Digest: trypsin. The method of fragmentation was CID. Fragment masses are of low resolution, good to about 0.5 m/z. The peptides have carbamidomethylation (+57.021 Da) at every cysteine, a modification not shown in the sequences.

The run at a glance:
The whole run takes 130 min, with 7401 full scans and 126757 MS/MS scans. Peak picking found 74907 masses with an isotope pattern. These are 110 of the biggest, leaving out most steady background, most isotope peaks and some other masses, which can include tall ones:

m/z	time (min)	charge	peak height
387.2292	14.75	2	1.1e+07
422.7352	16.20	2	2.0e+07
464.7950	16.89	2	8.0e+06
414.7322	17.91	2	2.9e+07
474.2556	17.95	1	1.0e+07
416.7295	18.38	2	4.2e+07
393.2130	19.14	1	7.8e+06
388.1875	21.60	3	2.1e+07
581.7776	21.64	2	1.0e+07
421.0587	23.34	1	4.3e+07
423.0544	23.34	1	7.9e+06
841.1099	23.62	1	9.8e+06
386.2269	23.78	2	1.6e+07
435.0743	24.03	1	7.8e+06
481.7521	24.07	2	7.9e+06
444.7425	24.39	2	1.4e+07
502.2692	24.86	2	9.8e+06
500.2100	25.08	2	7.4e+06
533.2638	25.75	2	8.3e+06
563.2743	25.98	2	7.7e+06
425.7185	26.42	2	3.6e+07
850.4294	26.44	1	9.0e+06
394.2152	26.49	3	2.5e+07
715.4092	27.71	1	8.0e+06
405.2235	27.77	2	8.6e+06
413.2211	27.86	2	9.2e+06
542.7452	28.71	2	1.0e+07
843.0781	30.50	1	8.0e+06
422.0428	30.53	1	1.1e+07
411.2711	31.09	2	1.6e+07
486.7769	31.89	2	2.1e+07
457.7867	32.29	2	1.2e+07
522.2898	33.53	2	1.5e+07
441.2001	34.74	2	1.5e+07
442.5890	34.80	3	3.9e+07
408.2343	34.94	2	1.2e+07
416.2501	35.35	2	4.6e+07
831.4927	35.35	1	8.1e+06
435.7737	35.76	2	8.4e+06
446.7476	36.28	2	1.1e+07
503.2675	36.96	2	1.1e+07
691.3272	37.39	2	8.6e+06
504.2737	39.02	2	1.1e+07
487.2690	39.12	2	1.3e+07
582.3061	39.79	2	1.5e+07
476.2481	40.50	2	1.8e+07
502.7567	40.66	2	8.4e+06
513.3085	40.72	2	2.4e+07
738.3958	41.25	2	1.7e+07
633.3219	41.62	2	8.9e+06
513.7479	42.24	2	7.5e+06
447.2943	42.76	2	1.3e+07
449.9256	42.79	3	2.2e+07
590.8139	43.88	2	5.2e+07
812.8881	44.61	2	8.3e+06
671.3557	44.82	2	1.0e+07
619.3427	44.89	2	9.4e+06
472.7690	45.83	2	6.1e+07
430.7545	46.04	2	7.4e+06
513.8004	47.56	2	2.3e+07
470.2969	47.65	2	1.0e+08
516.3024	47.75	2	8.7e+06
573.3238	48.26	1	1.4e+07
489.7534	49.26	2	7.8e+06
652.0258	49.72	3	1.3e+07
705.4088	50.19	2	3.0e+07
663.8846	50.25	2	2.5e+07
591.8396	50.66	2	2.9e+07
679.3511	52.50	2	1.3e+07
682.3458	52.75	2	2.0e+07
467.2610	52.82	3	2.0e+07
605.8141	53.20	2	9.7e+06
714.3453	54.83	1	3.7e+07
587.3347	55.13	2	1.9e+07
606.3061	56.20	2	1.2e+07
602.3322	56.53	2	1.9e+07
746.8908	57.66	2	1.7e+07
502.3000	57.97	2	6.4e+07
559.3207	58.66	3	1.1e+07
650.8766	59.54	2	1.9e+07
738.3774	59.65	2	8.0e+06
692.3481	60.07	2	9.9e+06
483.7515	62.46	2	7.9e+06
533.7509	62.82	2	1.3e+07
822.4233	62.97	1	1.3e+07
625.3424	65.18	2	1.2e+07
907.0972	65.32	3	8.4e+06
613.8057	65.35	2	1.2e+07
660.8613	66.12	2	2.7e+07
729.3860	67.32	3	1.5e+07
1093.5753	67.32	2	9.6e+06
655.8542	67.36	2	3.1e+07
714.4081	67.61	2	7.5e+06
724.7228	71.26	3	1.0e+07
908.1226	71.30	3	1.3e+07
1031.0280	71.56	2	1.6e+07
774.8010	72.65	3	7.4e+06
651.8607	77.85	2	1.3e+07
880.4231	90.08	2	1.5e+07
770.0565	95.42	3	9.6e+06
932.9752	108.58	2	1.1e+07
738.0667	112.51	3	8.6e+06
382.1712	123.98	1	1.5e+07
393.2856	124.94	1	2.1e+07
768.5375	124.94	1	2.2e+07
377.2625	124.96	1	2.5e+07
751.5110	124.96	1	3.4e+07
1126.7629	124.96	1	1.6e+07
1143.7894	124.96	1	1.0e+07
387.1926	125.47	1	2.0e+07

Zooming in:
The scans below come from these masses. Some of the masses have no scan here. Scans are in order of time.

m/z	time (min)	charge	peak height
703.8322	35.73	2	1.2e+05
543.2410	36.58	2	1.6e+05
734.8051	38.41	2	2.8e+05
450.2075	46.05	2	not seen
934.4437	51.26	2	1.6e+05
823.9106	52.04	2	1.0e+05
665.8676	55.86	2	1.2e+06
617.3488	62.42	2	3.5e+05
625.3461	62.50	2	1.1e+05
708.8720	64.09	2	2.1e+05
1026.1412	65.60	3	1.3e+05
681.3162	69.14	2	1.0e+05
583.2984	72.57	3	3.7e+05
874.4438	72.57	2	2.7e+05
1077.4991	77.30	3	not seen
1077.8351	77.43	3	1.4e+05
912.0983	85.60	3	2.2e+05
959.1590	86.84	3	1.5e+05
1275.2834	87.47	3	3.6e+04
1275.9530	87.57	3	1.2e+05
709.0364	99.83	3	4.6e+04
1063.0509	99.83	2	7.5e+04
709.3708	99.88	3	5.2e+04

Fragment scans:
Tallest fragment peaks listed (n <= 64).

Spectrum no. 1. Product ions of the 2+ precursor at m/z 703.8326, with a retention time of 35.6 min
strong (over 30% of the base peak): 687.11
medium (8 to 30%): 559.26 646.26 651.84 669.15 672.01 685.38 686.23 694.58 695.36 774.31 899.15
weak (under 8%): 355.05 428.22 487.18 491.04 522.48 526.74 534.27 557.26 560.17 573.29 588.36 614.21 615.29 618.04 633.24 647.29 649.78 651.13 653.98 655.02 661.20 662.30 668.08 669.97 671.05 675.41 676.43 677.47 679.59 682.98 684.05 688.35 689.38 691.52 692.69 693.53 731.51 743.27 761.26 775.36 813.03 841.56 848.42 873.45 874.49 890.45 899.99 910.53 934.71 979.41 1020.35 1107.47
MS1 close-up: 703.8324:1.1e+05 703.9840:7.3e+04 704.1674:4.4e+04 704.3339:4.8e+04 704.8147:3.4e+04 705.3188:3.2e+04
Plausible peptides: {"LGESM[Oxidation]VQSPEGTR": "almost certain, 99%"}
Peaks accounted for:
694.58,precursor-H2O^2
646.26,y6
774.31,y7
559.26,y5
873.45,y8
761.26,b7
633.24,b6
1107.47,y10
775.36,y7 M+1
848.42,b8
874.49,y8 M+1
1020.35,y9
534.27,b5
560.17,y5 M+1
743.27,b7-H2O

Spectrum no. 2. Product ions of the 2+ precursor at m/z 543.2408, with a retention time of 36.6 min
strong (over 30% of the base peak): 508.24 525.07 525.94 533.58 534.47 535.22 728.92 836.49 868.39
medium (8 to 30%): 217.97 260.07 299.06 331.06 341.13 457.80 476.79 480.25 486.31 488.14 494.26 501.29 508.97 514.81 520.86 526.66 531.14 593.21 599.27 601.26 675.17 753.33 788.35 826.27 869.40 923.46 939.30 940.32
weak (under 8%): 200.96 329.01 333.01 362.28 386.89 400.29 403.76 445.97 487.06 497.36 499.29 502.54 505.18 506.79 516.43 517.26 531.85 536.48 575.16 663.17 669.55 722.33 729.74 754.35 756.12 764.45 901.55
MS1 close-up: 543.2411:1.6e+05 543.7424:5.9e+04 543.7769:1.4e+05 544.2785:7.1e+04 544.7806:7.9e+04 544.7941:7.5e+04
Plausible peptides: {"GCDCLGYIK": "almost certain, 99%"}
Peaks accounted for:
534.47,precursor-H2O^2
868.39,y7
535.22,precursor-NH3^2
869.40,y7 M+1
753.33,y6
826.27,b7
939.30,b8
593.21,y5
260.07,y2
480.25,y4
217.97,b2
514.81,y8^2
663.17,b6
333.01,b3
200.96,b2-NH3
754.35,y6 M+1

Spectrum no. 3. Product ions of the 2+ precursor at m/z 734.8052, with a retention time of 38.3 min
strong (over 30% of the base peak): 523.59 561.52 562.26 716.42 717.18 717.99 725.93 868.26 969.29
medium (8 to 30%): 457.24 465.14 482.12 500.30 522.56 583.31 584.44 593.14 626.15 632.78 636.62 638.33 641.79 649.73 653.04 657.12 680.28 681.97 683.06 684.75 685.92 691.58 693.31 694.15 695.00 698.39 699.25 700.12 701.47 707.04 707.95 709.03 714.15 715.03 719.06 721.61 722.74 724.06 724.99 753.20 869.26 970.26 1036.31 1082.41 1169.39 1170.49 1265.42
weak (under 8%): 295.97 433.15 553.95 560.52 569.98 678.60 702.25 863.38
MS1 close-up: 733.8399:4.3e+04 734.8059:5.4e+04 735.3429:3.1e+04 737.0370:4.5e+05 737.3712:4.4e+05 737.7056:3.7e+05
Plausible peptides: {"GLESLTDCCGGDGK": "almost certain, 99%"}
Peaks accounted for:
969.29,y9
725.93,precursor-H2O^2
716.42,b7
868.26,y8
1169.39,y11
970.26,y9 M+1
649.73,y12^2
753.20,y7
500.30,b5
583.31,b6-H2O
593.14,y6
1265.42,b12
1170.49,y11 M+1
1082.41,y10
482.12,b5-H2O
869.26,y8 M+1
1036.31,b9
433.15,y5

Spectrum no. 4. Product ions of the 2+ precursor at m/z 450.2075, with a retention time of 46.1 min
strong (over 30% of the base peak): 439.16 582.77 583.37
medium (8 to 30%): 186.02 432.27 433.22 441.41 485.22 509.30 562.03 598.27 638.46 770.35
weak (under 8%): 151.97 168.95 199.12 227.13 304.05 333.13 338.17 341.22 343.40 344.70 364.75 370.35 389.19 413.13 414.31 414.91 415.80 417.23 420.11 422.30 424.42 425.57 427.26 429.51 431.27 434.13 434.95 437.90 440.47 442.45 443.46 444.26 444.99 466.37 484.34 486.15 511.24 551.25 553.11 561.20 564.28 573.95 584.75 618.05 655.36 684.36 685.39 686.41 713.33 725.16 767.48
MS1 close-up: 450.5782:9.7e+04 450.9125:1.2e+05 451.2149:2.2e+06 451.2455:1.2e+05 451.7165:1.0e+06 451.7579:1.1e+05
Plausible peptides: unidentified

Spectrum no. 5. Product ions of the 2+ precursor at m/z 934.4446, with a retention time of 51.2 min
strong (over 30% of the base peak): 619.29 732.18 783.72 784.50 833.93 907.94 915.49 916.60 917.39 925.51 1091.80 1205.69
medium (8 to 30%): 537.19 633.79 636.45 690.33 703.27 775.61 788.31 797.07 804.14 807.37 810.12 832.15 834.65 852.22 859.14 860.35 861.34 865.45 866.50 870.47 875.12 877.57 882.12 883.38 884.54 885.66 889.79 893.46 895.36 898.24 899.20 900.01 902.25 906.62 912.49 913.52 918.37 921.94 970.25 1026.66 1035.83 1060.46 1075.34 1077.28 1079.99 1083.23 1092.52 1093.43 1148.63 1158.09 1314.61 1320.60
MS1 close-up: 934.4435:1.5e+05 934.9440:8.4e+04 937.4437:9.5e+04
Plausible peptides: {"QFGSQDGGPETQVLNYK": "almost certain, 99%"}
Peaks accounted for:
925.51,precursor-H2O^2
1091.80,y9
1205.69,y11
865.45,y7
1320.60,y12
1314.61,b13-NH3
537.19,y4
870.47,y16^2
636.45,y5
1148.63,y10
866.50,y7 M+1
797.07,y15^2
703.27,b7-NH3

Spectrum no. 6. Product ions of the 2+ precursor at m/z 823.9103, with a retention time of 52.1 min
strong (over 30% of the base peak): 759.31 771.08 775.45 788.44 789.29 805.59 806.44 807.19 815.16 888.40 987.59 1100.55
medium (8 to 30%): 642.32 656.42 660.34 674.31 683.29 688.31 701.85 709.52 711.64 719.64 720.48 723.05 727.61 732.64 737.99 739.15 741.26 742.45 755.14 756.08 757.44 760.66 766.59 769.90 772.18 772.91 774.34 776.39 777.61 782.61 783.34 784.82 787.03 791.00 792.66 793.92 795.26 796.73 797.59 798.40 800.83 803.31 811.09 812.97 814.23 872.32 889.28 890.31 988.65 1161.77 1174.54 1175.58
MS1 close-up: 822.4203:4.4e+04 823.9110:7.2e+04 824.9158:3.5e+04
Plausible peptides: {"TQSMVLVLDNDNAAR": "almost certain, 99%"}
Peaks accounted for:
775.45,y7
888.40,y8
815.16,precursor-H2O^2
987.59,y9
1100.55,y10
759.31,b7
660.34,y6 or b6
988.65,y9 M+1
889.28,y8 M+1
776.39,y7 M+1
642.32,b6-H2O or y6-H2O
709.52,y13^2

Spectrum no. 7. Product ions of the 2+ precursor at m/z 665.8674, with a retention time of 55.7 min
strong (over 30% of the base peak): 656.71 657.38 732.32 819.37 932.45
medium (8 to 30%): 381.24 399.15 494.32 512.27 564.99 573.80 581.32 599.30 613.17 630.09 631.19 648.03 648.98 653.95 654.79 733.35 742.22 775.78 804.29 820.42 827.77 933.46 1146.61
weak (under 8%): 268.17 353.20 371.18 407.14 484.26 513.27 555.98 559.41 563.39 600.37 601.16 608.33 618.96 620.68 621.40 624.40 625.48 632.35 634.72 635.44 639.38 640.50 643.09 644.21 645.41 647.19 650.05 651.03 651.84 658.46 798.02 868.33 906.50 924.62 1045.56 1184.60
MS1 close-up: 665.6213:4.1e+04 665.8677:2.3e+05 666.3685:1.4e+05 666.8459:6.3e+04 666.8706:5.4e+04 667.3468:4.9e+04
Plausible peptides: {"LATILSPEVMEK": "almost certain, 99%"}
Peaks accounted for:
656.71,precursor-H2O^2
819.37,y7
932.45,y8
732.32,y6
512.27,b5
820.42,y7 M+1
573.80,y10^2
494.32,b5-H2O
933.46,y8 M+1
599.30,b6
381.24,b4-H2O
581.32,b6-H2O
733.35,y6 M+1
399.15,b4
1146.61,y10
564.99,y10-H2O^2
924.62,b9
513.27,b5 M+1
407.14,y3
484.26,a5
1045.56,y9
1184.60,b11
371.18,a4
600.37,b6 M+1
268.17,b3-H2O
906.50,b9-H2O

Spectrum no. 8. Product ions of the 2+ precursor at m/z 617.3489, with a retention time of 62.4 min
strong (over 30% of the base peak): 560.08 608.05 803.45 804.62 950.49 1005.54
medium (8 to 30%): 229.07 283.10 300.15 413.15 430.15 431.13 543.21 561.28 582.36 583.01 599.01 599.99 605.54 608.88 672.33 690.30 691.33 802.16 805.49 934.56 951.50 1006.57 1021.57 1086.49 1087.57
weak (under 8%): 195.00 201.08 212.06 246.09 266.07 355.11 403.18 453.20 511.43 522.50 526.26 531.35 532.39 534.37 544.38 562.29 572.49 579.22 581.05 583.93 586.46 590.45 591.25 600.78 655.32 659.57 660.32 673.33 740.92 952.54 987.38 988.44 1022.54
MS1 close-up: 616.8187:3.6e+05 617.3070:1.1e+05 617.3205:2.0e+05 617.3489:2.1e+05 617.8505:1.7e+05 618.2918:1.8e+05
Plausible peptides: {"VEAMPTFVLVK": "almost certain, 99%"}
Peaks accounted for:
803.45,y7
608.05,precursor-H2O^2
804.62,y7 M+1
1005.54,y9
431.13,b4
300.15,b3
1006.57,y9 M+1
605.54,y5
229.07,b2
934.56,y8
413.15,b4-H2O
283.10,b3-NH3
1087.57,b10
212.06,b2-NH3
403.18,a4
201.08,a2
246.09,y2

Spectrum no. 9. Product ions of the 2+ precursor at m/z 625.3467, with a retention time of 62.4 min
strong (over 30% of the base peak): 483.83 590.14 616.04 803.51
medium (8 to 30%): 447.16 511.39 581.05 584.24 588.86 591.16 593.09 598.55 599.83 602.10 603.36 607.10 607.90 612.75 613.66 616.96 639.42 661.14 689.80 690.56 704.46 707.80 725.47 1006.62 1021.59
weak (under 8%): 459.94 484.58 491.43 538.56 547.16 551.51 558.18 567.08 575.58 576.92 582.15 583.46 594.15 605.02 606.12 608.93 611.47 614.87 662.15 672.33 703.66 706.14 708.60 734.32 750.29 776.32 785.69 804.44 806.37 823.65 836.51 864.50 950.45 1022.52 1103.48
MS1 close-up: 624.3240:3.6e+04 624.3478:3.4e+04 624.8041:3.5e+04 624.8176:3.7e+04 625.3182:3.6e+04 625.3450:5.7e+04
Against scan 8, the neutral mass is about 16.00 Da heavier. Shared peaks include scan 8's y7. Moved by the same mass: that scan's b4 to 447.16, b10 to 1103.48, y8 to 950.45, y9 to 1021.59.
Plausible peptides: {"VEAM[Oxidation]PTFVLVK": "almost certain, 99%"}
Peaks accounted for:
803.51,y7
616.04,precursor-H2O^2
511.39,y9^2
1021.59,y9
447.16,b4
804.44,y7 M+1
1022.52,y9 M+1
1103.48,b10
950.45,y8

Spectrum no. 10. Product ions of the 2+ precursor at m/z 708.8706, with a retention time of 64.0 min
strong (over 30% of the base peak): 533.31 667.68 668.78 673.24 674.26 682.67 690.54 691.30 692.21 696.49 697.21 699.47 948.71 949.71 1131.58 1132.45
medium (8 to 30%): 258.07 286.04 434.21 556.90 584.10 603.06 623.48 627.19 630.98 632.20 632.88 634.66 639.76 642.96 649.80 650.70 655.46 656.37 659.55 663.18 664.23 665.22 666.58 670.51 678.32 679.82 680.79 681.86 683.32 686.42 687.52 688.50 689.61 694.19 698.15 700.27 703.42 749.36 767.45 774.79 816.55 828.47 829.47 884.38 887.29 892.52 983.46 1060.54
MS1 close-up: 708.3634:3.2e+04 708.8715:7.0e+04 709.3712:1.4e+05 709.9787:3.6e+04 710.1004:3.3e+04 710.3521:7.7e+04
Plausible peptides: {"WVADELAVVAESK": "almost certain, 99%"}
Peaks accounted for:
1131.58,y11
1132.45,y11 M+1
533.31,y5
434.21,y4
632.20,y6
258.07,a2
983.46,b9
884.38,b8
816.55,y8
1060.54,y10
703.42,y7
286.04,b2
767.45,b7-H2O

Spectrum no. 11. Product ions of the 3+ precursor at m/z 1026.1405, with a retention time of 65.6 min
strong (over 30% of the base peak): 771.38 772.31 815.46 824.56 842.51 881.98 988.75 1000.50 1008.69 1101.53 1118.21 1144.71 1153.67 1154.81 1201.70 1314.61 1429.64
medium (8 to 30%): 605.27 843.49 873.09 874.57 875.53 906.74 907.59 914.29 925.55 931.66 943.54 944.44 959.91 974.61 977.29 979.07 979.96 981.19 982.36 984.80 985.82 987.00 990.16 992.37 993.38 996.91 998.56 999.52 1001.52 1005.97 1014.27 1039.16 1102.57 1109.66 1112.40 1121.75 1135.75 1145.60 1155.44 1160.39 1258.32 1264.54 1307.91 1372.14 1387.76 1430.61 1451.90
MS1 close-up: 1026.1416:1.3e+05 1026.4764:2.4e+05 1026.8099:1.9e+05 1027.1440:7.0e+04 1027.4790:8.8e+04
Plausible peptides: {"FWEVICGEHGVDPTGQYTGTAPEQLER": "almost certain, 99%"}
Peaks accounted for:
771.38,y6
1144.71,b21-H2O^2
1153.67,b21^2
824.56,y15^2
988.75,b17^2
1101.53,y10
842.51,y7
1429.64,b12
1000.50,y9
1314.61,b11
772.31,y6 M+1
881.98,y16^2
1118.21,b20^2
1201.70,y22^2
1258.32,y23^2
1430.61,b12 M+1
1307.91,y24^2
1372.14,y25^2
1039.16,b18^2
943.54,y8
1264.54,y11
1001.52,y9 M+1
1121.75,y21^2
959.91,y18^2
944.44,y8 M+1
1102.57,y10 M+1
1451.90,b26^2
931.66,y17^2
843.49,y7 M+1

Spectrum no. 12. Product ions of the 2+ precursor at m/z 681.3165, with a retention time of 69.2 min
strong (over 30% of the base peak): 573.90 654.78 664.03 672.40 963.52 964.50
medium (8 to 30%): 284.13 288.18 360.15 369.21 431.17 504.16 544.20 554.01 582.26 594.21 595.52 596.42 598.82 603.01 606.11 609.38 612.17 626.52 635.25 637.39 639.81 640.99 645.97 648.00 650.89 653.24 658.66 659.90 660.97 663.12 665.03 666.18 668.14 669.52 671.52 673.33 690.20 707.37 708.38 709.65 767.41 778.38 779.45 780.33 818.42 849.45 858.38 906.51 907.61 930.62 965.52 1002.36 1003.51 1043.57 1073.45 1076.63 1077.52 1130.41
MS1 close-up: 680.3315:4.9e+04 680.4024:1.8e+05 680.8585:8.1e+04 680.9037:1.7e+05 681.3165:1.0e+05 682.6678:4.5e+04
Plausible peptides: {"DCDLWQALQGR": "highly likely, 90%"}
Peaks accounted for:
858.38,y7
360.15,y3
1130.41,b9
1002.36,b8
544.20,y5
504.16,b4
1003.51,b8 M+1
690.20,b5
818.42,b6

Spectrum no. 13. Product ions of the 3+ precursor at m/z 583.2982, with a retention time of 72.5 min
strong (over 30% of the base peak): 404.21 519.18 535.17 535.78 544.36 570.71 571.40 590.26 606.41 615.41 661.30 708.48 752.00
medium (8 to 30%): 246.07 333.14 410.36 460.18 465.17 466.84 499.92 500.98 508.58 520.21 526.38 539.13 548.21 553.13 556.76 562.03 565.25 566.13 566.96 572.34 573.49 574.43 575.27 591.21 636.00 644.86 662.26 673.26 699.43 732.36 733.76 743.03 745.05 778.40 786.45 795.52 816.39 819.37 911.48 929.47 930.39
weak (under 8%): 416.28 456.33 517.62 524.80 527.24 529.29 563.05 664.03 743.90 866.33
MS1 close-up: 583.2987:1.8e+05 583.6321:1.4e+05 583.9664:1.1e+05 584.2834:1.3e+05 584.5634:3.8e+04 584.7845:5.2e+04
Plausible peptides: {"SATTVQDLLSAAADASAR": "almost certain, 99%"}
Peaks accounted for:
519.18,y5
615.41,b13^2
535.17,b11-H2O^2
590.26,y6
752.00,b16^2
661.30,y7
570.71,b12-H2O^2
544.36,b11^2
404.21,y4
708.48,b15^2
606.41,b13-H2O^2
795.52,y16^2
929.47,b9
662.26,y7 M+1
333.14,y3
410.36,y9^2
246.07,y2
644.86,y13^2
743.03,b16-H2O^2
699.43,b15-H2O^2
520.21,y5 M+1
591.21,y6 M+1
819.37,y9
499.92,b10-H2O^2
465.17,b9^2
460.18,b5
778.40,b17-H2O^2
466.84,y10^2
732.36,y8
745.05,y15^2
816.39,b8
911.48,b9-H2O
930.39,b9 M+1
673.26,b14^2
664.03,b14-H2O^2
456.33,b9-H2O^2

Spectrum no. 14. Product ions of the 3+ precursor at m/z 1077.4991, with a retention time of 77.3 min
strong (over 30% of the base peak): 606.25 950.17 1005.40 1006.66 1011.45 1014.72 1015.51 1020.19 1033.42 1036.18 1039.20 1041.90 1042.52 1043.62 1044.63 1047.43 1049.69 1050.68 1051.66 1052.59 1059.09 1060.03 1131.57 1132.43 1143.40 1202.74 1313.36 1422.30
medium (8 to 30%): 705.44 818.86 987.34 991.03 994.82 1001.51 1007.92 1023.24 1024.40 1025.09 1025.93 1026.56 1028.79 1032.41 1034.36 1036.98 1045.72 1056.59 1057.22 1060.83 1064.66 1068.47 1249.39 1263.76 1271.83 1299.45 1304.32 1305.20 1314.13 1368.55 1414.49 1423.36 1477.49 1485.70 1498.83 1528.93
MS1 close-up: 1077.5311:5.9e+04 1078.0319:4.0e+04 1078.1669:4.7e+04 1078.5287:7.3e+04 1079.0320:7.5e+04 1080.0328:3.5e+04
Plausible peptides: {"SFPVTHPDEYSLYFANCAPESLVSMNVR": "highly likely, 90%"}
Peaks accounted for:
1050.68,b18^2
1131.57,y10
1202.74,y11
606.25,y5
1313.36,b23^2
1132.43,y10 M+1
1422.30,b25^2
1304.32,b23-H2O^2
1528.93,b27^2
705.44,y6
1263.76,b22^2
1498.83,y26^2

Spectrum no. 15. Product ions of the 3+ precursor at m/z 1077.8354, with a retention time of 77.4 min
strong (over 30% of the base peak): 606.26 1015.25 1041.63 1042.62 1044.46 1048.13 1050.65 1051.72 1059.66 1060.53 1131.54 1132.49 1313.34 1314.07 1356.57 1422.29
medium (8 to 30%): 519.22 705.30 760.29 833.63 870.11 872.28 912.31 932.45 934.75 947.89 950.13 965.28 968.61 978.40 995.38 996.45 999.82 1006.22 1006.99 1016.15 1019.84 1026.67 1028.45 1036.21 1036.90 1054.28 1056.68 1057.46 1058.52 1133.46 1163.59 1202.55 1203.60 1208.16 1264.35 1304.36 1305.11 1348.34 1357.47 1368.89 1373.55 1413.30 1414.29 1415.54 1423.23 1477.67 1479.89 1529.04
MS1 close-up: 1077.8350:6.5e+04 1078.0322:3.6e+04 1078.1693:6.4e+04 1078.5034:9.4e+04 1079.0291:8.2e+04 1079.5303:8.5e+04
Plausible peptides: {"SFPVTHPDEYSLYFANCAPESLVSMNVR picked at isotope +1": "highly likely, 90%"}
Peaks accounted for:
1131.54,y10
1050.65,b18^2
1313.34,b23^2
606.26,y5
1132.49,y10 M+1
1041.63,b18-H2O^2
1015.25,b17^2
1356.57,b24^2
1422.29,b25^2
1202.55,y11
1413.30,b25-H2O^2
705.30,y6
1529.04,b27^2
1163.59,b20^2
519.22,y4
1373.55,b12

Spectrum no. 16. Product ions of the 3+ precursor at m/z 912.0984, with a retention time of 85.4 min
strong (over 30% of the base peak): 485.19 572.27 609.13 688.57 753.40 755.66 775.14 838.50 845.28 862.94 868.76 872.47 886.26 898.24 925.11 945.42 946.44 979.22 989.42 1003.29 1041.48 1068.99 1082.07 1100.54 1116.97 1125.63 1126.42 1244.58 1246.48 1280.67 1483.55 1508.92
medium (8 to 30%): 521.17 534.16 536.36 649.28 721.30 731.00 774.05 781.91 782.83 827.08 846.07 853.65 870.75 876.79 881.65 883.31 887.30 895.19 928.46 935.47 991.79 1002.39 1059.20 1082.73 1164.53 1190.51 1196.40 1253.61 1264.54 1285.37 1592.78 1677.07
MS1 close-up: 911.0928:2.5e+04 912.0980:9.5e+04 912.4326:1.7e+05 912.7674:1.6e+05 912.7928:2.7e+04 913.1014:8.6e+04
Plausible peptides: {"DYKEPPPAPFFEAGELTSWSFYR": "almost certain, 99%"}
Peaks accounted for:
845.28,y6
945.42,b17^2
898.24,b8
572.27,y4
838.50,b15^2
1125.63,b20^2
989.42,b18^2
485.19,y3
1280.67,b22^2
1003.29,y17^2
1082.07,b19^2
895.19,b16^2
536.36,b4
870.75,y14^2
774.05,b14^2
1164.53,y20^2
1190.51,b21-NH3^2 or b21-H2O^2
1592.78,y13
928.46,y7-H2O

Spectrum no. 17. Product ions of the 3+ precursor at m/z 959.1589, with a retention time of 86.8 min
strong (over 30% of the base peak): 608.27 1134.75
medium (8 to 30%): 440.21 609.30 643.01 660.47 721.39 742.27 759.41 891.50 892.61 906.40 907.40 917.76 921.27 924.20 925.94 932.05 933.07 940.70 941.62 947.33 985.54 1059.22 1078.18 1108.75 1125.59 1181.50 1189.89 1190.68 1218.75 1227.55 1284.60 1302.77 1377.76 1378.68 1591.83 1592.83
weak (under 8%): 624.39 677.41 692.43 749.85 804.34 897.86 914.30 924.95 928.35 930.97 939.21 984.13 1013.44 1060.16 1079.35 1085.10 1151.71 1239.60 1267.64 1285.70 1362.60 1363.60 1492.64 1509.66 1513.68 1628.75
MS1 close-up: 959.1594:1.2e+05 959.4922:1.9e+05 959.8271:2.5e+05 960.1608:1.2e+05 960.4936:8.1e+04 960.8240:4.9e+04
Plausible peptides: {"LVNAVYVFGDSLVDVGNNDYLPAPAPR": "almost certain, 99%"}
Peaks accounted for:
608.27,y6
1134.75,b21^2
1059.22,y20^2
1108.75,y21^2
609.30,y6 M+1
1377.76,b13
721.39,y7
1591.83,b15
906.40,b8
1078.18,b20^2
759.41,b7
440.21,y4
660.47,b6
1181.50,y22-NH3^2 or y22-H2O^2
985.54,y19^2
643.01,y12^2
1284.60,y12
1378.68,b13 M+1
1189.89,y22^2
1227.55,y11
1592.83,b15 M+1
1302.77,b25^2
1125.59,b21-H2O^2
1218.75,b23^2
907.40,b8 M+1
749.85,y14^2
939.21,b18^2
1239.60,y23^2
1285.70,y12 M+1
1492.64,b14
692.43,y13^2

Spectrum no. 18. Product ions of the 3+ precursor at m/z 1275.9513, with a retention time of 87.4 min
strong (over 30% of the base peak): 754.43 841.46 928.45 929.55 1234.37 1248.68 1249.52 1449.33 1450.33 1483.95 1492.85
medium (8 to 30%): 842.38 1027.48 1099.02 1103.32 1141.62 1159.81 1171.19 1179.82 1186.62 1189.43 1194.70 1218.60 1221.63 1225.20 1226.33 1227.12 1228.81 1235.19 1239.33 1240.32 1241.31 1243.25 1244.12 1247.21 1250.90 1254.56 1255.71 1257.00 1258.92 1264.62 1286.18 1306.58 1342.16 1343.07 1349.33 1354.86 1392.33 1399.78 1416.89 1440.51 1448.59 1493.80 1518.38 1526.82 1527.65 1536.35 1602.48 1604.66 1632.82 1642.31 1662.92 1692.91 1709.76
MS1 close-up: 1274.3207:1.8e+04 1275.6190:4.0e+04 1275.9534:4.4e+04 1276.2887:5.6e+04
Plausible peptides: {"TSEDAGADYVQGVHSLSQ[Deamidated]YADYLVINVSSPNTPGLR picked at isotope +1": "less likely, 30%", "TSEDAGADYVQ[Deamidated]GVHSLSQYADYLVINVSSPNTPGLR picked at isotope +1": "less likely, 25%", "TSEDAGADYVQGVHSLSQYADYLVINVSSPNTPGLR picked at isotope +2": "less likely, 20%", "TSEDAGADYVQGVHSLSQYADYLVIN[Deamidated]VSSPNTPGLR picked at isotope +1": "less likely, 15%"}
Peaks accounted for (top candidate):
1492.85,b28^2
1449.33,b27^2
841.46,y8
1483.95,b28-H2O^2
754.43,y7
928.45,y9
1536.35,b29^2
842.38,y8 M+1
1141.62,y11
1343.07,b25^2
1286.18,b24^2
1027.48,y10
1254.56,y12
1399.78,b26^2 or y26-H2O^2
1171.19,b22-H2O^2
1632.82,y30^2 or b31-H2O^2

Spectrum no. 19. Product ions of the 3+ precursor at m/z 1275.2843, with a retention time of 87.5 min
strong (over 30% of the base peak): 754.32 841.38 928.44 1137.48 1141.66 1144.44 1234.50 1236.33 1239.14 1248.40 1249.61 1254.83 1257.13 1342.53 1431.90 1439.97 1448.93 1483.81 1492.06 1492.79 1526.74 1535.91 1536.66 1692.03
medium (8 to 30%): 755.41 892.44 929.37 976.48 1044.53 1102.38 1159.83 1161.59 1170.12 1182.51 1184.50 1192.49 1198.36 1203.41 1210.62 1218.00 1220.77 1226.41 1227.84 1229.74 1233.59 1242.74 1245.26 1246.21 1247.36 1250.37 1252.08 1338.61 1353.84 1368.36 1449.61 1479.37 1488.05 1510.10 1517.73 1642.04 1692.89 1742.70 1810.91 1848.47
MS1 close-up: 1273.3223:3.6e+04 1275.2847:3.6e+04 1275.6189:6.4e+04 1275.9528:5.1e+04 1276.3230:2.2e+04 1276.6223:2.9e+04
Plausible peptides: {"TSEDAGADYVQGVHSLSQYADYLVINVSSPNTPGLR": "highly likely, 90%"}
Peaks accounted for:
1448.93,b27^2
1692.03,b32^2
841.38,y8
1141.66,y11
1492.06,b28^2
1526.74,b29-H2O^2
1342.53,b25^2
1535.91,b29^2
1236.33,b23^2
1254.83,y12
1137.48,b11
754.32,y7
928.44,y9
892.44,b9-H2O
1353.84,y13
1517.73,b15

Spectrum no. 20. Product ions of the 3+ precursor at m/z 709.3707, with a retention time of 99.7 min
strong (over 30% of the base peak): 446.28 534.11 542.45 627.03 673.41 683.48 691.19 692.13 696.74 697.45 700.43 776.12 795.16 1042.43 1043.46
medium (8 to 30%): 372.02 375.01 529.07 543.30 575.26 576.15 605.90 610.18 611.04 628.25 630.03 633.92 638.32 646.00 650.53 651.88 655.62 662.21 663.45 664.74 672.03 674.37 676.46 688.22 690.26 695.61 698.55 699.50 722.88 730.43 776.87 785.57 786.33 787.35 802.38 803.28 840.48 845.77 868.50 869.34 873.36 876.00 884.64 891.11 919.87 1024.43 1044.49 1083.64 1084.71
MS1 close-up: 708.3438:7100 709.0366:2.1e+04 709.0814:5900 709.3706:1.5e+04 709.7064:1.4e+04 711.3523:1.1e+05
Plausible peptides: {"EFLFGSFDVPLANLEASLR picked at isotope +1": "almost certain, 99%"}
Peaks accounted for:
542.45,y10^2
1042.43,b9
776.12,b14^2
1043.46,b9 M+1
446.28,y4
627.03,b11^2
795.16,y15^2
575.26,y5
1083.64,y10
688.22,y6
868.50,y16^2
1084.71,y10 M+1
662.21,b12^2
876.00,b16^2
873.36,y8
722.88,y13^2
840.48,b15^2
802.38,y7
375.01,y3

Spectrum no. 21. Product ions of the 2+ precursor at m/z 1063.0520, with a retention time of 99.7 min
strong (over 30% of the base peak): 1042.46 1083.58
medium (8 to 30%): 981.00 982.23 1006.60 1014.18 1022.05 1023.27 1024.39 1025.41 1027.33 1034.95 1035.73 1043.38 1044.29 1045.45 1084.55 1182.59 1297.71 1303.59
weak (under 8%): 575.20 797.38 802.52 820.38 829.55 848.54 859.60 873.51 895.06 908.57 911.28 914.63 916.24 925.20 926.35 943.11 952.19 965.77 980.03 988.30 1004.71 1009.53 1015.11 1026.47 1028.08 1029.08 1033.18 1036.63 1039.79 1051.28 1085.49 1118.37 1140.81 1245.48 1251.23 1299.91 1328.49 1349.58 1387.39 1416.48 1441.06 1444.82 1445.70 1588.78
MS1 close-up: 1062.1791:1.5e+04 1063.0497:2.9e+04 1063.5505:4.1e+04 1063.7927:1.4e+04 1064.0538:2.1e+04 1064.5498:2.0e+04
Plausible peptides: {"EFLFGSFDVPLANLEASLR": "almost certain, 99%"}
Peaks accounted for:
1083.58,y10
1042.46,b9
1084.55,y10 M+1
1024.39,b9-H2O
1297.71,y12
1043.38,b9 M+1
1025.41,b9-H2O M+1
1182.59,y11
802.52,y7
1444.82,y13
1588.78,y15
575.20,y5
873.51,y8
1445.70,y13 M+1

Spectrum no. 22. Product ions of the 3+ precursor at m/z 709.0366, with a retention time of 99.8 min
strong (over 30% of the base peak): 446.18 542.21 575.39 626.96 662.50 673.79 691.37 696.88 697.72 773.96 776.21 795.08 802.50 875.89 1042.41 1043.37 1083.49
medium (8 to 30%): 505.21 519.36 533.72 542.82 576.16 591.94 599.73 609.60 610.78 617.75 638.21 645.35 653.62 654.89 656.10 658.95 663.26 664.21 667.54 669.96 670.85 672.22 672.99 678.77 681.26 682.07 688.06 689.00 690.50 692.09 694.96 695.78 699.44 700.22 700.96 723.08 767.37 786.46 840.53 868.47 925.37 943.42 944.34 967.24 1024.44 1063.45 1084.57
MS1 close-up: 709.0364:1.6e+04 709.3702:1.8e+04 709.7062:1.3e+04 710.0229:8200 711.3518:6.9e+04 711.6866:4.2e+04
The same neutral mass as scan 21, at another charge and at about the same time. Shared peaks include scan 21's b9, y5, y7 and y10.
Plausible peptides: {"EFLFGSFDVPLANLEASLR": "almost certain, 99%"}
Peaks accounted for:
776.21,b14^2
542.21,y10^2
1042.41,b9
575.39,y5
1043.37,b9 M+1
626.96,b11^2
795.08,y15^2
802.50,y7
446.18,y4
1083.49,y10
662.50,b12^2
875.89,b16^2
925.37,b8-H2O or y17^2
681.26,b6
840.53,b15^2
591.94,y11^2
943.42,b8
1084.57,y10 M+1
868.47,y16^2
723.08,y13^2

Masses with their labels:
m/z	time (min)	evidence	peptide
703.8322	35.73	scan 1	LGESM[Oxidation]VQSPEGTR
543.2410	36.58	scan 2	GCDCLGYIK
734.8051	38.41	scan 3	GLESLTDCCGGDGK
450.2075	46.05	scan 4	unknown
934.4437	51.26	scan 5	QFGSQDGGPETQVLNYK
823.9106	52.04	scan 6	TQSMVLVLDNDNAAR
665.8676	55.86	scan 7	LATILSPEVMEK
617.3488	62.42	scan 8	VEAMPTFVLVK
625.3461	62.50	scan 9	VEAM[Oxidation]PTFVLVK
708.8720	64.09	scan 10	WVADELAVVAESK
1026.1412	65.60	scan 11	FWEVICGEHGVDPTGQYTGTAPEQLER
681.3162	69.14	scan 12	DCDLWQALQGR
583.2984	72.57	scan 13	SATTVQDLLSAAADASAR
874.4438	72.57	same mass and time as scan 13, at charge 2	SATTVQDLLSAAADASAR
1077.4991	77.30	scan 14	SFPVTHPDEYSLYFANCAPESLVSMNVR
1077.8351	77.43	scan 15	SFPVTHPDEYSLYFANCAPESLVSMNVR picked at isotope +1
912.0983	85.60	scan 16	DYKEPPPAPFFEAGELTSWSFYR
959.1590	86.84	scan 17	LVNAVYVFGDSLVDVGNNDYLPAPAPR
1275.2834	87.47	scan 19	TSEDAGADYVQGVHSLSQYADYLVINVSSPNTPGLR
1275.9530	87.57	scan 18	TSEDAGADYVQGVHSLSQ[Deamidated]YADYLVINVSSPNTPGLR picked at isotope +1 (uncertain)
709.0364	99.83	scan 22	EFLFGSFDVPLANLEASLR
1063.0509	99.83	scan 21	EFLFGSFDVPLANLEASLR
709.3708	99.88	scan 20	EFLFGSFDVPLANLEASLR picked at isotope +1